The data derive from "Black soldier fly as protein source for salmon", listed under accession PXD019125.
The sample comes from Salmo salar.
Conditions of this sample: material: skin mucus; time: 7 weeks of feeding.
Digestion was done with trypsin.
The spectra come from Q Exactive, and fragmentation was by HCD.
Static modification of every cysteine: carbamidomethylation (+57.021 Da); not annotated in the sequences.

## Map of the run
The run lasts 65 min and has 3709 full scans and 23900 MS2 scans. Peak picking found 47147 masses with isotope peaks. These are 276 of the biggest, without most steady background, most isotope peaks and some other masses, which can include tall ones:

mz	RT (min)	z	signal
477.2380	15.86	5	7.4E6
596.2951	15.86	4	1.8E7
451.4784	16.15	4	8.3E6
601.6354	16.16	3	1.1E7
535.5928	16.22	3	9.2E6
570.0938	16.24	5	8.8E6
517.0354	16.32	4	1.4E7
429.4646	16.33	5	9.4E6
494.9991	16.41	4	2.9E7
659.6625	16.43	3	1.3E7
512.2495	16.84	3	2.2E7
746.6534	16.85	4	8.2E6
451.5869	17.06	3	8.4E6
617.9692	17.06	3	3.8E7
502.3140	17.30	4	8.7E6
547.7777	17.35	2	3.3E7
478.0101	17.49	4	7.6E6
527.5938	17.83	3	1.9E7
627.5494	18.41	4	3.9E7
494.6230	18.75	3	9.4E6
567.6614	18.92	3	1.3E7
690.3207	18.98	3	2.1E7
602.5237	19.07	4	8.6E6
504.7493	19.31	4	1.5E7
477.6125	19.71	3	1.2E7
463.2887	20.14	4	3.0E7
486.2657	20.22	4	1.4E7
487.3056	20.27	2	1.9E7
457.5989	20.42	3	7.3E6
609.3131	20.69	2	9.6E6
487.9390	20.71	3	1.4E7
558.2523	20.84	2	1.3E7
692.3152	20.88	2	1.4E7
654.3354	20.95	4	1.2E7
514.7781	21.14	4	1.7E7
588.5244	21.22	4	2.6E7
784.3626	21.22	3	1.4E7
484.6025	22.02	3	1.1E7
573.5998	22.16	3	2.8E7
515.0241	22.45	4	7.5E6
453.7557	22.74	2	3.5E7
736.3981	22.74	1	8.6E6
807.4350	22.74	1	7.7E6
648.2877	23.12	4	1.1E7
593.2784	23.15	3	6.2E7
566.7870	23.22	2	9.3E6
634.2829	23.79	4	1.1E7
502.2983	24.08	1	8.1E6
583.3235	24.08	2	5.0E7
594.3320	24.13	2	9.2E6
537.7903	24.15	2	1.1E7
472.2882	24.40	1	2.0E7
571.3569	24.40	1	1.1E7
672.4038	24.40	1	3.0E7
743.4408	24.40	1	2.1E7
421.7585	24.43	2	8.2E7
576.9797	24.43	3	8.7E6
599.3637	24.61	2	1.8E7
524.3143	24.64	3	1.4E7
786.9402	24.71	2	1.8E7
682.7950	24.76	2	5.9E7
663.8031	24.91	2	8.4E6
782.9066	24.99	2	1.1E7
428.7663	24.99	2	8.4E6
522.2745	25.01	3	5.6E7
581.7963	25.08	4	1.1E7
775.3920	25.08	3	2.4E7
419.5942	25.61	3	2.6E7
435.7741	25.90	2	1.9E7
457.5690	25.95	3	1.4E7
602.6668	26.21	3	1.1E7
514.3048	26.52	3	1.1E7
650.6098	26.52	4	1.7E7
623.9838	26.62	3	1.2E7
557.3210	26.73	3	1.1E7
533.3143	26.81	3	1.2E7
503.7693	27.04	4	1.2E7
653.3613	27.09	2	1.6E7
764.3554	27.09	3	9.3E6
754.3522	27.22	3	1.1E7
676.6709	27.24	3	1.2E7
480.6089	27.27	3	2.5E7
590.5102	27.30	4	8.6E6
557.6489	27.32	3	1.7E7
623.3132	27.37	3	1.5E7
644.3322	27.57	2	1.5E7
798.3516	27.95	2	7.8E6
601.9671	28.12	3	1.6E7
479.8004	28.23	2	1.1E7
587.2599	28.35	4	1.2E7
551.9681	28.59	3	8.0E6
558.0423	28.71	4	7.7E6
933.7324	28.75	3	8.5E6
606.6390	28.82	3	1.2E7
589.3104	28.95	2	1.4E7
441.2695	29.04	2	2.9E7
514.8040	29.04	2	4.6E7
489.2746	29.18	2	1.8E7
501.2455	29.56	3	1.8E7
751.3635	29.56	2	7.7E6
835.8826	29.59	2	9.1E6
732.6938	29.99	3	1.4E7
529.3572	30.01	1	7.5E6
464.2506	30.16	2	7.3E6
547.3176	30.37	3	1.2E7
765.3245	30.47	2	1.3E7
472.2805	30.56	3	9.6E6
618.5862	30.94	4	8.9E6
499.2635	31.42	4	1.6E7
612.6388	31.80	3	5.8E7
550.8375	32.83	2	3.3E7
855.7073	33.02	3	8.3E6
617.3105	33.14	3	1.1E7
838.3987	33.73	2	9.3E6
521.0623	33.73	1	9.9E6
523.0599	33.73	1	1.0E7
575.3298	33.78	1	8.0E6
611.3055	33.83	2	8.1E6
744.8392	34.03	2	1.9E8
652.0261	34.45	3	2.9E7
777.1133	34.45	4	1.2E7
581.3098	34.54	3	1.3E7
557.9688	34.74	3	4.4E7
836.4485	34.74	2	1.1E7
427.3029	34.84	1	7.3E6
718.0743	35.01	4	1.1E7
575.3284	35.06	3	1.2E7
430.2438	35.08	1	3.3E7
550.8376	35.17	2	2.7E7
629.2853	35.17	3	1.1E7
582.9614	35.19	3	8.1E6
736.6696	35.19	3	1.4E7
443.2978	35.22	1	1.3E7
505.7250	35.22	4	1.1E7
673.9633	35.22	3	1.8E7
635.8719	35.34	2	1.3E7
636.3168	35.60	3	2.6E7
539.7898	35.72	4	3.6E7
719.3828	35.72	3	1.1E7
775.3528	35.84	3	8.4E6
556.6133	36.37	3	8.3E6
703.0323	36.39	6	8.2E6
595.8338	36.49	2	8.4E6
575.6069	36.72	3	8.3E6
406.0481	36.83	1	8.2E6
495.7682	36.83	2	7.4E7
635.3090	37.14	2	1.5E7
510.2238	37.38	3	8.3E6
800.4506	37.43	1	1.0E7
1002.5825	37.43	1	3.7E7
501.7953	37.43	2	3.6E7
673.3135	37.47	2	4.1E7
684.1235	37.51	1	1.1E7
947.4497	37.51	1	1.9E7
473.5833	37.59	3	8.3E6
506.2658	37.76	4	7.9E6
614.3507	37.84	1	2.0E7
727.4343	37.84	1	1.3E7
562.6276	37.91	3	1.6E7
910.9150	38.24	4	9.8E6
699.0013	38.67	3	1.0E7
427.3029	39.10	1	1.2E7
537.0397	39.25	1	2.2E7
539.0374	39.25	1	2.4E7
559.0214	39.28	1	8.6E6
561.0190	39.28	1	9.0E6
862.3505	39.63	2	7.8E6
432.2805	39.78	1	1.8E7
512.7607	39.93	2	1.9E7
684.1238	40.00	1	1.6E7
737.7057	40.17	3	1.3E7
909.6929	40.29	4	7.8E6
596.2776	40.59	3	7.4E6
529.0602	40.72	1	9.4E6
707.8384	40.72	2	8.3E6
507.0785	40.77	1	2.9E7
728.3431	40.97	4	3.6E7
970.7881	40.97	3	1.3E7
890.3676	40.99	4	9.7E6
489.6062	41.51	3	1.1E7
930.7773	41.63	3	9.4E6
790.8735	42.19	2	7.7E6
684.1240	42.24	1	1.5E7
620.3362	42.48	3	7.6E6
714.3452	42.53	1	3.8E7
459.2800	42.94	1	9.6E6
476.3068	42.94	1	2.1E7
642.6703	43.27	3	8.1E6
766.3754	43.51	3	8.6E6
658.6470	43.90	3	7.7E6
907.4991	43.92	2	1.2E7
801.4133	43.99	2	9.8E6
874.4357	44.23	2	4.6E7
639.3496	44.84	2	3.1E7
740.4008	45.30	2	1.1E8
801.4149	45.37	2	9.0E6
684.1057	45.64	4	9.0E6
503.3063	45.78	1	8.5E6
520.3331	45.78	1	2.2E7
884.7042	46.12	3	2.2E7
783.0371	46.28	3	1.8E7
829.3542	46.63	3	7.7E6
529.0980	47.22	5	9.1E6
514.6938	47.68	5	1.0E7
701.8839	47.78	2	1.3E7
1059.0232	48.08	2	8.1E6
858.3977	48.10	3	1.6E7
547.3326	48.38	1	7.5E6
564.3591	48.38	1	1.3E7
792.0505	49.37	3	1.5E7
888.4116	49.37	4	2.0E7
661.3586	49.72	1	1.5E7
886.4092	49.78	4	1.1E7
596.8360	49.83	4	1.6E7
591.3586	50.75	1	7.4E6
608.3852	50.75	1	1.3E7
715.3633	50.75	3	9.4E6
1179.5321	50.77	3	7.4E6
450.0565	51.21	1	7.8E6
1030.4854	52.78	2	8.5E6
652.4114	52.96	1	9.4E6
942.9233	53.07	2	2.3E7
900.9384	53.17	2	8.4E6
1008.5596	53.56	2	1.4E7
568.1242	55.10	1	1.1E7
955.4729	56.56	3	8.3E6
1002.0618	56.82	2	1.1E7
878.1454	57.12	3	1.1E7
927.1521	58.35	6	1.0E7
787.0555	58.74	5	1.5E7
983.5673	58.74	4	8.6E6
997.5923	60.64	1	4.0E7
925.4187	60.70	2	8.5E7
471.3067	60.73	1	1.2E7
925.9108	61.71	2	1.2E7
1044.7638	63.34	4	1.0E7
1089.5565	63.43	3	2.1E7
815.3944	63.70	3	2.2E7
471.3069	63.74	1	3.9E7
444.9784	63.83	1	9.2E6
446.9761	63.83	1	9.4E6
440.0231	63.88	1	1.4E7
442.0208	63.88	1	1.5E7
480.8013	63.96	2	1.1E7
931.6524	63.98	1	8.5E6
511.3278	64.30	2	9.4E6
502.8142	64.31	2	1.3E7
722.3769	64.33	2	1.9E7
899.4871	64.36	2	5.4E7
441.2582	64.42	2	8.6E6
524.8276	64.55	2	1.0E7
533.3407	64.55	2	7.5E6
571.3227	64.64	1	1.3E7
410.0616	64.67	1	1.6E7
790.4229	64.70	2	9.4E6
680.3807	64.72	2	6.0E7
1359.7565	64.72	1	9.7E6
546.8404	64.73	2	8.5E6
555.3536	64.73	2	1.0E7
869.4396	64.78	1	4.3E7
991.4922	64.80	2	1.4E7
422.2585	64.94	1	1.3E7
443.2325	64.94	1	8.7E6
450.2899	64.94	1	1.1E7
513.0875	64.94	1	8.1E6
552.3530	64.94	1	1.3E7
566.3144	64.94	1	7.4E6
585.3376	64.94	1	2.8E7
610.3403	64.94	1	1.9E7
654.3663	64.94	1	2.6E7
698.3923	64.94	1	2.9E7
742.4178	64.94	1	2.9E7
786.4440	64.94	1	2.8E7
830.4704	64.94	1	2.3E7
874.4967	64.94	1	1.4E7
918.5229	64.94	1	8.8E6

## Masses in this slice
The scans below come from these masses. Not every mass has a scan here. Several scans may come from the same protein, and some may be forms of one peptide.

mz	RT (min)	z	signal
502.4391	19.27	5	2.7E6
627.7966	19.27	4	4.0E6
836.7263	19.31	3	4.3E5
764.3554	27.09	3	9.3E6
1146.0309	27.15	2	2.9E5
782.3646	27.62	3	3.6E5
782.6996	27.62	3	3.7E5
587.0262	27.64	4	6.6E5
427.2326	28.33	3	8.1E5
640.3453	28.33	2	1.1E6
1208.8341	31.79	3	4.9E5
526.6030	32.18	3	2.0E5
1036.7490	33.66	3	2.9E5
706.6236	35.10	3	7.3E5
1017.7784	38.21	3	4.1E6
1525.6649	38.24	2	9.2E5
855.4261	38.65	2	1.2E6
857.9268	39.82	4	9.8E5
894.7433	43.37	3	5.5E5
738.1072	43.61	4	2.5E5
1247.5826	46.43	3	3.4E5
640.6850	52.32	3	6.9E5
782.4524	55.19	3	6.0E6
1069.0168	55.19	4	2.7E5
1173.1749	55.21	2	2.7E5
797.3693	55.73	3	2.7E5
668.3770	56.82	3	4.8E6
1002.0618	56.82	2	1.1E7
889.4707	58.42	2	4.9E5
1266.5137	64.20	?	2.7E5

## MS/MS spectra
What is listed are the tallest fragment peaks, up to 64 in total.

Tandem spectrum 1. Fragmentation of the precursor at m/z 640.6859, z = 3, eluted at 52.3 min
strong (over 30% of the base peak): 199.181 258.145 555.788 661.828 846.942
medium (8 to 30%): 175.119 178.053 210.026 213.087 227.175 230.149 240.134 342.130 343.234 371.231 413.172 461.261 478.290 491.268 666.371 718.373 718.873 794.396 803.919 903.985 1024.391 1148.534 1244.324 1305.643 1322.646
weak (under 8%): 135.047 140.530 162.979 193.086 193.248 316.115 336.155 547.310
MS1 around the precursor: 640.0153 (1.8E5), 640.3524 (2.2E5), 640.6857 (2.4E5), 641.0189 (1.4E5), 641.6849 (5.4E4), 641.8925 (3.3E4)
Annotation: y1 at 175.12, y3 at 478.29, y8^2 at 491.27, y9^2 at 555.79, y11 at 1322.65, y11^2 at 661.83, y12^2 at 718.37, y15^2 at 846.94, b2 at 227.18, b4 at 371.23, y3-NH3 at 461.26, y6-NH3 at 794.40, a2 at 199.18, a4 at 343.23, PD internal at 213.09, LSG-H2O internal at 240.13, LSG internal at 258.15, DEA internal at 316.12, PDE internal at 342.13, y12^2 isotope at 718.87
Interpretation: ILSGIIPDEAVFADFRR isolated at M+1
Confidence in the match: secure, 99%
Could also be: none

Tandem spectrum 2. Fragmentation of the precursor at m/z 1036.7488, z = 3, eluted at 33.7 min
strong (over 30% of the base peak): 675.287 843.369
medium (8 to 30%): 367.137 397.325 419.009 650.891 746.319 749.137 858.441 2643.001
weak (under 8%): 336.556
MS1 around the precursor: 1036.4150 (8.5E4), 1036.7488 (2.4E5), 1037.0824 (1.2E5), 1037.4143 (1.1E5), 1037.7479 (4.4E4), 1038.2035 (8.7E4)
Annotation: y5 at 675.29, y6 at 746.32, y7 at 843.37
Interpretation: EQCGCFDYEGNQYTNGQNVPAPNCER isolated at M+1
Confidence in the match: uncertain, 55%
Could also be: none

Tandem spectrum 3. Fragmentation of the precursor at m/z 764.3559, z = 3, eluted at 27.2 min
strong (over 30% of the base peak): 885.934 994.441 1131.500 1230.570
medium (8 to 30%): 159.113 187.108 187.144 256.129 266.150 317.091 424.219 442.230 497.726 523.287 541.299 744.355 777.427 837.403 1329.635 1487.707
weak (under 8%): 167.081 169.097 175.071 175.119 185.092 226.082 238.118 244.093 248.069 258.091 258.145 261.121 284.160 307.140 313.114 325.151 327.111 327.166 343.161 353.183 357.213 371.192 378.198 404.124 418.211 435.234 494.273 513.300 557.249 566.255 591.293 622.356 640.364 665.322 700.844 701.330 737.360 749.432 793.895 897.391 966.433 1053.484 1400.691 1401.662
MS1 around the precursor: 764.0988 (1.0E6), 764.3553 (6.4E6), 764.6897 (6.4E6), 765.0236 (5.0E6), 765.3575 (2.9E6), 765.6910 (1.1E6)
Annotation: y1 at 175.12, y3 at 435.23, y6 at 737.36, y7 at 897.39, y8 at 994.44, y8^2 at 497.73, y9 at 1131.50, y9^2 at 566.26, y10 at 1230.57, y11 at 1329.64, y11^2 at 665.32, y12 at 1400.69, y12^2 at 700.84, y13 at 1487.71, y13^2 at 744.36, y14^2 at 793.90, y15^2 at 837.40, y16^2 at 885.93, b2 at 187.11, y3-NH3 at 418.21, y9-H2O^2 at 557.25, b2-H2O at 169.10, b3-H2O at 256.13, b4-H2O at 343.16, a2 at 159.11, PS-H2O internal at 167.08, SS internal at 175.07, PS internal at 185.09, SC internal at 248.07, CP internal at 258.09, VSA internal at 258.15, PY internal at 261.12, PSV-H2O internal at 266.15, PSV internal at 284.16, VSAV internal at 357.21, PSVS internal at 371.19, PSVSA internal at 442.23, PSVSAV internal at 541.30
Interpretation: VSSSCPSVSAVVHPCTSNPYR
Confidence in the match: secure, 99%
Could also be: none

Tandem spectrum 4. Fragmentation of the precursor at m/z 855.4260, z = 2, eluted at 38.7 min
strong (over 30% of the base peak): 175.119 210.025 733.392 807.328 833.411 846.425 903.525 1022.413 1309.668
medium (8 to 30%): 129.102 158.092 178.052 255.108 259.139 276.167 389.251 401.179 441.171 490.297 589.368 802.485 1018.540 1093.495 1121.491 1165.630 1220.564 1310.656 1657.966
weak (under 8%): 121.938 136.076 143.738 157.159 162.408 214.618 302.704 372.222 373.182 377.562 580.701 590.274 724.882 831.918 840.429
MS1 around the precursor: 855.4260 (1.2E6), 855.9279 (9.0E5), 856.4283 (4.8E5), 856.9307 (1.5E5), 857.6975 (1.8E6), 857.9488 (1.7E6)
Annotation: y1 at 175.12, y2 at 276.17, y3 at 389.25, y4 at 490.30, y5 at 589.37, y7 at 802.49, y8 at 903.53, y9 at 1018.54, y10 at 1165.63, y12 at 1309.67, y13^2 at 733.39, b3 at 401.18, b7 at 807.33, b9 at 1022.41, b10 at 1121.49, b11 at 1220.56, y1-NH3 at 158.09, y2-NH3 at 259.14, y3-NH3 at 372.22, y13-NH3^2 at 724.88, b4-NH3 at 441.17, a3 at 373.18, a10 at 1093.50, p-H2O^2 at 846.43
Interpretation: (ac)-SDRGSFDTNVVTLTR
Confidence in the match: secure, 99%
Could also be: none

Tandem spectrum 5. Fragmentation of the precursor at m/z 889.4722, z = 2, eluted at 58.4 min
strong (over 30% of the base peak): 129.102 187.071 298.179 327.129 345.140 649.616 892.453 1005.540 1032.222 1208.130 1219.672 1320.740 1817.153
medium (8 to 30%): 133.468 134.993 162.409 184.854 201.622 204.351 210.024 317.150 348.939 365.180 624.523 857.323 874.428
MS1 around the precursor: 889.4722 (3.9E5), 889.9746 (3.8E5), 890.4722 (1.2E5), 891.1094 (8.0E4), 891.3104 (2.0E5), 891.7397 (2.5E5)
Annotation: y8 at 892.45, y9 at 1005.54, y11 at 1219.67, b4 at 345.14, y1-H2O at 129.10, b4-H2O at 327.13
Interpretation: GTGELTTLLNSICTAVK
Confidence in the match: probable, 90%
Could also be: none

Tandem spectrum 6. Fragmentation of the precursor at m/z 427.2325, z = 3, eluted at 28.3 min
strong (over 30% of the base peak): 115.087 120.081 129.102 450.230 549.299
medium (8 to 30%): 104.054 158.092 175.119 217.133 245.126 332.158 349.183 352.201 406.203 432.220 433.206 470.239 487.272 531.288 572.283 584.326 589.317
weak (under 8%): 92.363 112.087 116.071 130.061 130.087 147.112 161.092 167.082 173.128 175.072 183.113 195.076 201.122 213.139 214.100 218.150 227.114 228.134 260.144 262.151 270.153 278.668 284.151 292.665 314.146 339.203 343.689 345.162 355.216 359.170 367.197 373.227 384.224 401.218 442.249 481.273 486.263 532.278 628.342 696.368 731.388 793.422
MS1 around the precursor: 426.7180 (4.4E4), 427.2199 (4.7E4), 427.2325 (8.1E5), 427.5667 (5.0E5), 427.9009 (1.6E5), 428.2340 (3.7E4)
Annotation: y1 at 175.12, y2 at 262.15, y3 at 349.18, y4 at 450.23, y5 at 549.30, y6 at 696.37, y7 at 793.42, b2 at 260.14, b3 at 373.23, b4 at 487.27, b5 at 584.33, b5^2 at 292.67, b6 at 731.39, y1-NH3 at 158.09, y2-NH3 at 245.13, y3-NH3 at 332.16, y4-H2O at 432.22, y4-NH3 at 433.21, y5-H2O at 531.29, y5-NH3 at 532.28, b3-H2O at 355.22, b4-NH3 at 470.24, b5-NH3^2 at 284.15, VT-CO internal at 173.13, SS internal at 175.07, VT-H2O internal at 183.11, VT internal at 201.12, LN internal at 228.13, NPF internal at 359.17, imm M at 104.05, imm R-NH3 at 112.09, imm F at 120.08
Interpretation: MKLNPFVTSSR
Confidence in the match: secure, 99%
Could also be: none

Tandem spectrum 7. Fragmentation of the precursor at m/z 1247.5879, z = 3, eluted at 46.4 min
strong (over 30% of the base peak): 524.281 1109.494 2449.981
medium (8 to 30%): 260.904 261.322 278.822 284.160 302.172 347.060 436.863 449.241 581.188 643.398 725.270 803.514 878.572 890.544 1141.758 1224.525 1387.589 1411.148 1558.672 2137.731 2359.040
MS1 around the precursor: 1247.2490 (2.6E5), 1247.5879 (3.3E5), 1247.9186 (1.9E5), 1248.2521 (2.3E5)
Annotation: y4 at 524.28, y10 at 1109.49, y11 at 1224.53, y12 at 1387.59, y14 at 1558.67, b3 at 302.17, b4 at 449.24, b7 at 803.51, b8 at 890.54, b3-H2O at 284.16
Interpretation: TSLFIKLSPQYQGQVCGLCGNYDGNANNDFTTR isolated at M+2
Confidence in the match: probable, 85%
Could also be: none

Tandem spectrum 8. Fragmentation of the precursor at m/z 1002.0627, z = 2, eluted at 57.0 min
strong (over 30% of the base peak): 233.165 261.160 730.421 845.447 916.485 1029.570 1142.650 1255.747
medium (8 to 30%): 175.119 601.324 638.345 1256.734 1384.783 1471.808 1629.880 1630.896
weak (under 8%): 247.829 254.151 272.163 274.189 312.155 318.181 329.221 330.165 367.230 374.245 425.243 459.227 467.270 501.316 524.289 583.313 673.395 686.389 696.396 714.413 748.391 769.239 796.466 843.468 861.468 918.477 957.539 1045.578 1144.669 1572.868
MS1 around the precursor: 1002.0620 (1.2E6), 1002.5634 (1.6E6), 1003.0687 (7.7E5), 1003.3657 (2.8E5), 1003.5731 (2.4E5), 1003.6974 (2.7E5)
Annotation: y1 at 175.12, y2 at 274.19, y4 at 501.32, y6 at 673.40, y7 at 730.42, y8 at 845.45, y9 at 916.49, y10 at 1029.57, y11 at 1142.65, y12 at 1255.75, y13 at 1384.78, y14 at 1471.81, y15 at 1572.87, y16 at 1629.88, b2 at 261.16, b3 at 374.25, b7 at 748.39, b8 at 861.47, b16 at 1630.90, b6-H2O at 601.32, b8-H2O at 843.47, a2 at 233.17, LGT-H2O internal at 254.15, LGT internal at 272.16, SEL-H2O internal at 312.16, FLG internal at 318.18, SEL internal at 330.17
Interpretation: LFLGTSELLLADGTAQVVR
Confidence in the match: secure, 99%
Could also be: none

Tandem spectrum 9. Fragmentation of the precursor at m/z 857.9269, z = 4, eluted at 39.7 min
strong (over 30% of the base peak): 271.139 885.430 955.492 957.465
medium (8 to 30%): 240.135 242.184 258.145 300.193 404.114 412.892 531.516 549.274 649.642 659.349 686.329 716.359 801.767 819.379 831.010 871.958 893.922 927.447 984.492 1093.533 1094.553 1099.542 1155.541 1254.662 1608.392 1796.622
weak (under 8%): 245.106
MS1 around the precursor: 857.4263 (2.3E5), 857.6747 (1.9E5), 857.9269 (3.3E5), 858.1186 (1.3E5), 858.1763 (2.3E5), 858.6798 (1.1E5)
Annotation: y4 at 549.27, y5 at 686.33, y7 at 885.43, y8 at 984.49, b3 at 258.15, b11 at 1155.54, b20^2 at 1093.53, y2-H2O at 242.18, b3-H2O at 240.14
Interpretation: GLSEKPENSNVVFLKVDVDDAADVAQHCEIK isolated at M+2
Confidence in the match: uncertain, 55%
Could also be: none

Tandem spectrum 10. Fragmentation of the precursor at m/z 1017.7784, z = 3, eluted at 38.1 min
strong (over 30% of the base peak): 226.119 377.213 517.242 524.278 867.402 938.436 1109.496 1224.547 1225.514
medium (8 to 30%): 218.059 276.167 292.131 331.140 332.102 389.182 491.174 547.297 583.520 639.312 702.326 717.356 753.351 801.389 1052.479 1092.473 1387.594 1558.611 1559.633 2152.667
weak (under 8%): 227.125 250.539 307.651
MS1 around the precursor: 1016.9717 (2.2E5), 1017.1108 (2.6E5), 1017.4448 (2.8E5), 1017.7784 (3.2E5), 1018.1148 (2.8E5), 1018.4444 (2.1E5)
Annotation: y2 at 276.17, y3 at 377.21, y4 at 524.28, y5 at 639.31, y6 at 753.35, y7 at 867.40, y8 at 938.44, y9 at 1052.48, y10 at 1109.50, y11 at 1224.55, y12 at 1387.59, b6 at 717.36, y10-NH3 at 1092.47, CG internal at 218.06, PQ internal at 226.12, QY internal at 292.13, CGN internal at 332.10, PQY internal at 389.18, CGLC internal at 491.17, PQYQ internal at 517.24, PQYQGQ internal at 702.33
Interpretation: LSPQYQGQVCGLCGNYDGNANNDFTTR isolated at M+2
Confidence in the match: probable, 85%
Could also be: none

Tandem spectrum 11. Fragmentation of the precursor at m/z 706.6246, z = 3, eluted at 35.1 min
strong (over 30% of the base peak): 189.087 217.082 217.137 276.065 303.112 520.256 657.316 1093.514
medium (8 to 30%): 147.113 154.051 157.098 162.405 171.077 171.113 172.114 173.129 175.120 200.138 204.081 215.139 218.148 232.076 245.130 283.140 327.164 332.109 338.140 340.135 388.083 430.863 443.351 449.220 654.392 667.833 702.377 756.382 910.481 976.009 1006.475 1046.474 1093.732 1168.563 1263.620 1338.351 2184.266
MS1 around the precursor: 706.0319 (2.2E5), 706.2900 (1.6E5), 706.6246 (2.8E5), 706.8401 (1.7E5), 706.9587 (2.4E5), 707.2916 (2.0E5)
Annotation: y1 at 147.11, y2 at 218.15, y4 at 449.22, y5 at 520.26, y6 at 657.32, y7 at 756.38, y9 at 1006.48, y10 at 1093.51, y12 at 1263.62, y13^2 at 667.83, b2 at 217.08, b3 at 332.11, y2-H2O at 200.14, a2 at 189.09, AV internal at 171.11, CA-CO internal at 204.08, CA internal at 232.08, DC internal at 276.07, CAA internal at 303.11
Interpretation: SEDCMCAAVSSYVHACAAK isolated at M+1
Confidence in the match: secure, 99%
Could also be: none

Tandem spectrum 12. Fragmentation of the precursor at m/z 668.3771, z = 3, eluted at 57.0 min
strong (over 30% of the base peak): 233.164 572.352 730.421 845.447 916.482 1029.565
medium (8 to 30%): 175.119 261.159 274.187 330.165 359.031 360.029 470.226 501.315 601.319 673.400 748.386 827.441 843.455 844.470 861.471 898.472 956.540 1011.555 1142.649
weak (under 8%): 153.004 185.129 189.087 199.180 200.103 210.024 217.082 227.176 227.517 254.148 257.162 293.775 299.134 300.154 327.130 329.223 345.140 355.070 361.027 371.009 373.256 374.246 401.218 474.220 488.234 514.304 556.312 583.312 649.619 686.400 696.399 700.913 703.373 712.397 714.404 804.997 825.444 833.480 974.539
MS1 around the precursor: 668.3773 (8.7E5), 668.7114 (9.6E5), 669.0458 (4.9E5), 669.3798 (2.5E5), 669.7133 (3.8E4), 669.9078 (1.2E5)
Same neutral mass as scan 8, in a different charge state and at about the same time. The peaks in common include scan 8's y2, y4, y6, y7, y8, y9, y10 and y11.
Annotation: y1 at 175.12, y2 at 274.19, y3 at 373.26, y4 at 501.32, y5 at 572.35, y6 at 673.40, y7 at 730.42, y8 at 845.45, y9 at 916.48, y10 at 1029.57, y11 at 1142.65, b2 at 261.16, b3 at 374.25, b7 at 748.39, b8 at 861.47, y2-NH3 at 257.16, y8-H2O at 827.44, y9-H2O at 898.47, y10-H2O at 1011.56, b5-H2O at 514.30, b8-H2O at 843.46, b9-H2O at 956.54, a2 at 233.16, a8 at 833.48, LA internal at 185.13, TS internal at 189.09, LL-CO internal at 199.18, AQ internal at 200.10, SE internal at 217.08, LL internal at 227.18, LAD internal at 300.15, SEL internal at 330.17, ADGT internal at 345.14
Interpretation: LFLGTSELLLADGTAQVVR
Confidence in the match: secure, 99%
Could also be: none

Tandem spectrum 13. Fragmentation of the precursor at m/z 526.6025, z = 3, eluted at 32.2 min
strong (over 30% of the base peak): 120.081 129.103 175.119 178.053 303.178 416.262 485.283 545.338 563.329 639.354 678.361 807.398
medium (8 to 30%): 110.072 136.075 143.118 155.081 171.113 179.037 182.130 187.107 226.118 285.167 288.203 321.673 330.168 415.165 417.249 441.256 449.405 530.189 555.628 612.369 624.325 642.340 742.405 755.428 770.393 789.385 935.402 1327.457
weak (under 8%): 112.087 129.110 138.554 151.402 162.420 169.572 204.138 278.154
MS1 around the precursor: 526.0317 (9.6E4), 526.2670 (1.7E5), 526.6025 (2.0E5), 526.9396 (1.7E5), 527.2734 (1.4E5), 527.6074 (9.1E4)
Annotation: y1 at 175.12, y2 at 303.18, y3 at 416.26, y4 at 563.33, y5 at 678.36, y6 at 807.40, b2 at 285.17, b4 at 485.28, b6 at 639.35, b7 at 770.39, y6-H2O at 789.39, a7 at 742.41, PG internal at 155.08, PGME internal at 415.17, PGMED internal at 530.19, imm R-NH3 at 112.09, imm F at 120.08
Interpretation: QRVTPGMEDFLQR isolated at M+1
Confidence in the match: secure, 99%
Could also be: none

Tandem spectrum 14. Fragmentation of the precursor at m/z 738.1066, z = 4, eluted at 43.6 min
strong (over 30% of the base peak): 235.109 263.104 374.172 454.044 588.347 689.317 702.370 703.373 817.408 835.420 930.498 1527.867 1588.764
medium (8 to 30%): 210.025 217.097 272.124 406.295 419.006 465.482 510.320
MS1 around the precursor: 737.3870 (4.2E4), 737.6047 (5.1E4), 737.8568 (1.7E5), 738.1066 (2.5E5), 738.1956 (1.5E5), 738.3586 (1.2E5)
Annotation: none
Interpretation: no confident match

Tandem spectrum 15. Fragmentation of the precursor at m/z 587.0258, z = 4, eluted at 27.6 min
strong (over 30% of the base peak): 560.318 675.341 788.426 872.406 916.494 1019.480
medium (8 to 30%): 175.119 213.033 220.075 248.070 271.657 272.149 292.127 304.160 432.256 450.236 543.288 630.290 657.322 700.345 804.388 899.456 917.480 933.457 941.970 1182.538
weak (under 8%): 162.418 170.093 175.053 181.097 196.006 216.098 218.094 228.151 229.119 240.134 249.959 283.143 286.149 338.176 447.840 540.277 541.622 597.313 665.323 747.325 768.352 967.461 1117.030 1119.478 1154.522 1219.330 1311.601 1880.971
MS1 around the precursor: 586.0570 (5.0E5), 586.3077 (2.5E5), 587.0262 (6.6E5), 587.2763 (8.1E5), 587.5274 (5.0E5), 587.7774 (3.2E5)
Annotation: y1 at 175.12, y2 at 304.16, y3 at 432.26, y4 at 560.32, y5 at 675.34, y5^2 at 338.18, y6 at 788.43, y7 at 916.49, y8^2 at 540.28, y14^2 at 941.97, b2 at 248.07, b9 at 1119.48, y2-H2O at 286.15, y4-NH3 at 543.29, y4-H2O^2 at 271.66, y4-NH3^2 at 272.15, y7-NH3 at 899.46, y7-NH3^2 at 450.24, y14-NH3^2 at 933.46, a2 at 220.08, SQ internal at 216.10, LD internal at 229.12, YQ internal at 292.13
Interpretation: SCSQEERLEFYQLDQKER
Confidence in the match: secure, 99%
Could also be: none

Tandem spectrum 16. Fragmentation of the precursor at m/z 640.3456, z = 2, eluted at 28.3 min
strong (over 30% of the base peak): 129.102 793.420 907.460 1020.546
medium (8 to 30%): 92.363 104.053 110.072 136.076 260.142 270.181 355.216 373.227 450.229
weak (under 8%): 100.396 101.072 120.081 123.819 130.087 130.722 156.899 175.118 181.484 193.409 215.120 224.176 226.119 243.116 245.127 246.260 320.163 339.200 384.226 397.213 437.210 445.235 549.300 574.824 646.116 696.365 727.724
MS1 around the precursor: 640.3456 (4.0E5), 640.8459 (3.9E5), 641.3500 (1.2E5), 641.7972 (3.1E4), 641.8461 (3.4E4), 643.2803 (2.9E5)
Same neutral mass as scan 6, at another charge and at about the same time. Recurring here: that scan's b2, b3, y1, y4, y5, y6 and y7.
Annotation: y1 at 175.12, y4 at 450.23, y5 at 549.30, y6 at 696.37, y7 at 793.42, y7^2 at 397.21, y8 at 907.46, y9 at 1020.55, y10^2 at 574.82, b2 at 260.14, b3 at 373.23, y2-NH3 at 245.13, b2-NH3 at 243.12, b3-H2O at 355.22, imm M at 104.05, imm F at 120.08
Interpretation: MKLNPFVTSSR
Confidence in the match: secure, 99%
Could also be: none

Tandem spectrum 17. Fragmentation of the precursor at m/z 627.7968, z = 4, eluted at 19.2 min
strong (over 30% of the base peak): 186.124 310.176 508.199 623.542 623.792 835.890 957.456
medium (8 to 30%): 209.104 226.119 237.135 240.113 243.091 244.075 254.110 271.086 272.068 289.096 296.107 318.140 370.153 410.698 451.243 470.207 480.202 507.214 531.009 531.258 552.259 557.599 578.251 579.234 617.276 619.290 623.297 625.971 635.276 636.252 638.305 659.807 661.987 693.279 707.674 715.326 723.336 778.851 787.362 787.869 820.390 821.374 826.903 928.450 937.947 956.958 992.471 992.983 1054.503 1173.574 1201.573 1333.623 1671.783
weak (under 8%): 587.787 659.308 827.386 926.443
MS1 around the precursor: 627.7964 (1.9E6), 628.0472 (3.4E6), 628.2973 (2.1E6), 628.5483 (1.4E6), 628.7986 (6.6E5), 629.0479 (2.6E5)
Annotation: y2 at 310.18, y3 at 470.21, y4 at 617.28, y9^2 at 659.31, y10^2 at 723.34, y11^2 at 787.36, y12^2 at 835.89, y12^3 at 557.60, y14^2 at 928.45, y15^2 at 956.96, y15^3 at 638.31, y16^2 at 992.47, y16^3 at 661.99, y17^3 at 707.67, y17^4 at 531.01, b2 at 289.10, y11-NH3^2 at 778.85, y12-NH3^2 at 827.39, b2-H2O at 271.09, b2-NH3 at 272.07, b3-H2O at 370.15, b4-H2O at 507.21, b4-NH3 at 508.20, b4-H2O^2 at 254.11, b5-H2O at 578.25, b5-NH3 at 579.23, b6-H2O at 635.28, b6-NH3 at 636.25, b6-H2O^2 at 318.14, b7-NH3 at 693.28, b8-H2O at 820.39, b8-NH3 at 821.37, b8-H2O^2 at 410.70, b16-NH3^2 at 937.95, p-H2O^4 at 623.30, p-NH3^4 at 623.54, GK internal at 186.12, HA internal at 209.10, PQ internal at 226.12, VH internal at 237.14, y17^4 isotope at 531.26, p-NH3^4 isotope at 623.79, y9^2 isotope at 659.81, y11^2 isotope at 787.87, y15^2 isotope at 957.46
Interpretation: QCVHAGGKPQQWRTEQFCYK
Confidence in the match: secure, 99%
Could also be: none

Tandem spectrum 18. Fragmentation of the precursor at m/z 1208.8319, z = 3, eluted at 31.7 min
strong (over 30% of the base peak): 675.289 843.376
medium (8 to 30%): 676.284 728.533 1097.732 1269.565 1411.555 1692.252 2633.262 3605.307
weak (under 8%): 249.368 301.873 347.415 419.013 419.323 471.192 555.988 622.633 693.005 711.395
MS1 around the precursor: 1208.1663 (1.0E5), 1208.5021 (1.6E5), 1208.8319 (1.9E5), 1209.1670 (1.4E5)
Annotation: y5 at 675.29, y7 at 843.38, b11 at 1411.56
Interpretation: CVVREQCGCFDYEGNQYTN(deam)GQNVPAPNCER isolated at M+2
Confidence in the match: outside chance, 35%
Could also be: CVVREQCGCFDYEGN(deam)QYTNGQNVPAPNCER isolated at M+2 - outside chance, 10%; CVVREQCGCFDYEGNQYTNGQN(deam)VPAPNCER isolated at M+2 - outside chance, 5%

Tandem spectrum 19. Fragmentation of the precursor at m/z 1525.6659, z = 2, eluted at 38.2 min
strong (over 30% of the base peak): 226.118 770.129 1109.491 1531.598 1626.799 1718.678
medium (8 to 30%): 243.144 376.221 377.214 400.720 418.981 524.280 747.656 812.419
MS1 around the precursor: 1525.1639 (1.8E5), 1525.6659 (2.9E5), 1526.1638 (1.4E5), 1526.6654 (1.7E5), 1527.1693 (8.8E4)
Annotation: y3 at 377.21, y4 at 524.28, y10 at 1109.49, y15 at 1718.68
Interpretation: LSPQYQGQVCGLCGNYDGNANNDFTTR isolated at M+1
Confidence in the match: uncertain, 60%
Could also be: none

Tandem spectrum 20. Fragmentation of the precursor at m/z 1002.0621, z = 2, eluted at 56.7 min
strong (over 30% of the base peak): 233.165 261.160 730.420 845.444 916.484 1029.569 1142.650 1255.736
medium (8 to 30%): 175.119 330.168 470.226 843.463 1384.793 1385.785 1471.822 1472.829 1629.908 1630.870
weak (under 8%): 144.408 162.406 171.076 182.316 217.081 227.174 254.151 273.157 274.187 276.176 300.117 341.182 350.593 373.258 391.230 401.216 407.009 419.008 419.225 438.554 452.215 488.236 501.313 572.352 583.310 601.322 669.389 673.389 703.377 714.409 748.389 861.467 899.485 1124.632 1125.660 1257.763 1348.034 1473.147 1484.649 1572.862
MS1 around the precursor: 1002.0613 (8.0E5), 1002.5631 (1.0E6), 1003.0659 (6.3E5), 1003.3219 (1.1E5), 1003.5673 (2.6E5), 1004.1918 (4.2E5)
Same neutral mass as scan 12, at another charge and at about the same time. The peaks in common include that scan's y3, y4, y5, y7, y8, y9, y10 and y11.
Annotation: y1 at 175.12, y2 at 274.19, y3 at 373.26, y4 at 501.31, y5 at 572.35, y7 at 730.42, y8 at 845.44, y9 at 916.48, y10 at 1029.57, y11 at 1142.65, y12 at 1255.74, y13 at 1384.79, y14 at 1471.82, y15 at 1572.86, b2 at 261.16, b7 at 748.39, b8 at 861.47, b16 at 1630.87, y11-H2O at 1124.63, b8-H2O at 843.46, a2 at 233.17, SE internal at 217.08, LL internal at 227.17, SEL internal at 330.17, y13 isotope at 1385.79, y14 isotope at 1472.83
Interpretation: LFLGTSELLLADGTAQVVR
Confidence in the match: secure, 99%
Could also be: none

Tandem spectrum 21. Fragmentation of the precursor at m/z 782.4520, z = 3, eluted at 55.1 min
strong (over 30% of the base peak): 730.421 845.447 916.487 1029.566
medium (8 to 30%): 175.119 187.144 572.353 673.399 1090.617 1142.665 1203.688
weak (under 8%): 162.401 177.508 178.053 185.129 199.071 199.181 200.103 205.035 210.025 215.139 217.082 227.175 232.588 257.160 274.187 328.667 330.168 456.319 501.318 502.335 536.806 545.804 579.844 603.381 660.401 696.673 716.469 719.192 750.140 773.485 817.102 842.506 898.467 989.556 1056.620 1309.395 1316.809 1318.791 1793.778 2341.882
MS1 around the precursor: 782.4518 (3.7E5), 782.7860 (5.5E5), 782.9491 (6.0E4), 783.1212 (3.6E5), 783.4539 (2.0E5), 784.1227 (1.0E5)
Against scan 8, the neutral mass is about 342.22 Da heavier. Recurring here: scan 8's y2, y4, y6, y7, y8, y9, y10 and y11. Shifted by that mass: that scan's b2 to 603.38 (b5 here), b3 to 716.47 (b6 here), b7 to 1090.62 (b10 here), b8 to 1203.69 (b11 here).
Annotation: y1 at 175.12, y2 at 274.19, y4 at 501.32, y5 at 572.35, y6 at 673.40, y7 at 730.42, y8 at 845.45, y9 at 916.49, y10 at 1029.57, y11 at 1142.67, b2 at 215.14, b4 at 456.32, b5 at 603.38, b6 at 716.47, b7 at 773.49, b10 at 1090.62, b10^2 at 545.80, b11 at 1203.69, y2-NH3 at 257.16, y9-H2O at 898.47, b10-H2O^2 at 536.81, a2 at 187.14, LA internal at 185.13, SE-H2O internal at 199.07, LL-CO internal at 199.18, AQ internal at 200.10, SE internal at 217.08, LL internal at 227.18, SEL internal at 330.17, IKLF internal at 502.34
Interpretation: TIKLFLGTSELLLADGTAQVVR
Confidence in the match: secure, 99%
Could also be: none

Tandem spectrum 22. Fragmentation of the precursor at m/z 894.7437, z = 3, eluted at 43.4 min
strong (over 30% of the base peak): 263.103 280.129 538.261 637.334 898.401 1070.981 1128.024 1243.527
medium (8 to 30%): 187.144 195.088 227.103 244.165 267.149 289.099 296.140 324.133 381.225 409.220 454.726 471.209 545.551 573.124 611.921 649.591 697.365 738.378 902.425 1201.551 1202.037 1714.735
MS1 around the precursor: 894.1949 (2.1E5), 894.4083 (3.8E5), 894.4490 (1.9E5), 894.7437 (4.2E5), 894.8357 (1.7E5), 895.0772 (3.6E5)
Annotation: y2 at 280.13, b4 at 409.22, b5 at 538.26, b6 at 637.33, b7 at 738.38, b8 at 898.40, b18^2 at 1070.98, y2-NH3 at 263.10, a2 at 187.14, a3 at 244.17, a4 at 381.23, GH internal at 195.09, PE internal at 227.10, CQ internal at 289.10, GHE internal at 324.13
Interpretation: TIGHEVTCPEDTQRICQDLFFN isolated at M+2
Confidence in the match: probable, 90%
Could also be: none

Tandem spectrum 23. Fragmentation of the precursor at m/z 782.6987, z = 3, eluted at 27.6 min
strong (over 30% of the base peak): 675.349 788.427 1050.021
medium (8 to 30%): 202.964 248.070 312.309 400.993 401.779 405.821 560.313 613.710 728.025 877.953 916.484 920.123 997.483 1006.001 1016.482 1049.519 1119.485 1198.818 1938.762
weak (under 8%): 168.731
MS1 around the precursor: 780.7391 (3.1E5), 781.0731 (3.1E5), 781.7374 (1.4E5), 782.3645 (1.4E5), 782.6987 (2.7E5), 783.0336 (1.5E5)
Annotation: y4 at 560.31, y5 at 675.35, y6 at 788.43, y7 at 916.48, y15^2 at 1006.00, y16^2 at 1049.52, b2 at 248.07, b9 at 1119.49, y15-NH3^2 at 997.48, y16^2 isotope at 1050.02
Interpretation: SCSQEERLEFYQLDQKER isolated at M+1
Confidence in the match: probable, 90%
Could also be: none

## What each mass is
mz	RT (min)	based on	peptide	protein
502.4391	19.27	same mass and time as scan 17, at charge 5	QCVHAGGKPQQWRTEQFCYK	a variant or close relative of Mucin-5AC (A0ABM3CII3)
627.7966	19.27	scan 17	QCVHAGGKPQQWRTEQFCYK	a variant or close relative of Mucin-5AC (A0ABM3CII3)
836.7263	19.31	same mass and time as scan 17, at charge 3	QCVHAGGKPQQWRTEQFCYK	a variant or close relative of Mucin-5AC (A0ABM3CII3)
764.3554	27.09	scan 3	VSSSCPSVSAVVHPCTSNPYR	a variant or close relative of Mucin-5AC (A0ABM3CII3)
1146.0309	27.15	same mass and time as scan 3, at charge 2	VSSSCPSVSAVVHPCTSNPYR	a variant or close relative of Mucin-5AC (A0ABM3CII3)
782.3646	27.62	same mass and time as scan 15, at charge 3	SCSQEERLEFYQLDQKER	pmm2
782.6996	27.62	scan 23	SCSQEERLEFYQLDQKER isolated at M+1	pmm2
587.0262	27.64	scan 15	SCSQEERLEFYQLDQKER	pmm2
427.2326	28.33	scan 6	MKLNPFVTSSR	RL26
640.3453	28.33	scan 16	MKLNPFVTSSR	RL26
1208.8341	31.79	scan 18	CVVREQCGCFDYEGNQYTN(deam)GQNVPAPNCER isolated at M+2 (only a guess)	a variant or close relative of Mucin-5AC (A0ABM3CII3), if the peptide is right
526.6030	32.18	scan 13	QRVTPGMEDFLQR isolated at M+1	pmm2
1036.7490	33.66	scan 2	EQCGCFDYEGNQYTNGQNVPAPNCER isolated at M+1 (uncertain)	a variant or close relative of Mucin-5AC (A0ABM3CII3), if the peptide is right
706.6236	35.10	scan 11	SEDCMCAAVSSYVHACAAK isolated at M+1	a variant or close relative of Mucin-5AC (A0ABM3CII3)
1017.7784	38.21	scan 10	LSPQYQGQVCGLCGNYDGNANNDFTTR isolated at M+2	a variant or close relative of Mucin-5AC (A0ABM3CII3)
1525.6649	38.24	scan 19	LSPQYQGQVCGLCGNYDGNANNDFTTR isolated at M+1 (uncertain)	a variant or close relative of Mucin-5AC (A0ABM3CII3), if the peptide is right
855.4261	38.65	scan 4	(ac)-SDRGSFDTNVVTLTR	Fructose-1,6-bisphosphatase 1 (A0A1S3KTK8)
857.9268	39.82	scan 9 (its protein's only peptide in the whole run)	GLSEKPENSNVVFLKVDVDDAADVAQHCEIK isolated at M+2 (uncertain)	THIO, if the peptide is right (rests on one peptide)
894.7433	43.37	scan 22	TIGHEVTCPEDTQRICQDLFFN isolated at M+2	pmm2
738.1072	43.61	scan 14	no label	-
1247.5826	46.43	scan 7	TSLFIKLSPQYQGQVCGLCGNYDGNANNDFTTR isolated at M+2	a variant or close relative of Mucin-5AC (A0ABM3CII3)
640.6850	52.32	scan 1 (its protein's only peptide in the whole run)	ILSGIIPDEAVFADFRR isolated at M+1	START domain-containing protein 10 (A0A1S3STR2) (rests on one peptide)
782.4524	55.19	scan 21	TIKLFLGTSELLLADGTAQVVR	a variant or close relative of Mucin-5AC (A0ABM3CII3)
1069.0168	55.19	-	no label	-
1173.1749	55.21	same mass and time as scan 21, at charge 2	TIKLFLGTSELLLADGTAQVVR	a variant or close relative of Mucin-5AC (A0ABM3CII3)
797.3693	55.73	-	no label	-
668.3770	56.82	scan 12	LFLGTSELLLADGTAQVVR	a variant or close relative of Mucin-5AC (A0ABM3CII3)
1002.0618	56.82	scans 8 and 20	LFLGTSELLLADGTAQVVR	a variant or close relative of Mucin-5AC (A0ABM3CII3)
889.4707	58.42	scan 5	GTGELTTLLNSICTAVK	Fructose-1,6-bisphosphatase 1 (A0A1S3KTK8)
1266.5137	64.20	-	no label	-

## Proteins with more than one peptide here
- Scans 3, 7, 8, 10, 11, 12, 17, 20 and 21: 7 peptides of Mucin-5AC (LOC106562293, A0ABM3CII3) or of its close relatives. Scans 2, 18 and 19 may belong here too.
- Scans 4 and 5: 2 peptides of Fructose-1,6-bisphosphatase 1 (LOC106561989, A0A1S3KTK8). These scans cover residues 2-16 and 27-43 of its 337 residues.
- Scans 13, 15, 22 and 23: 3 peptides of Phosphomannomutase (pmm2, B5DFW8). These scans cover residues 24-36, 137-154 and 228-249 of its 249 residues.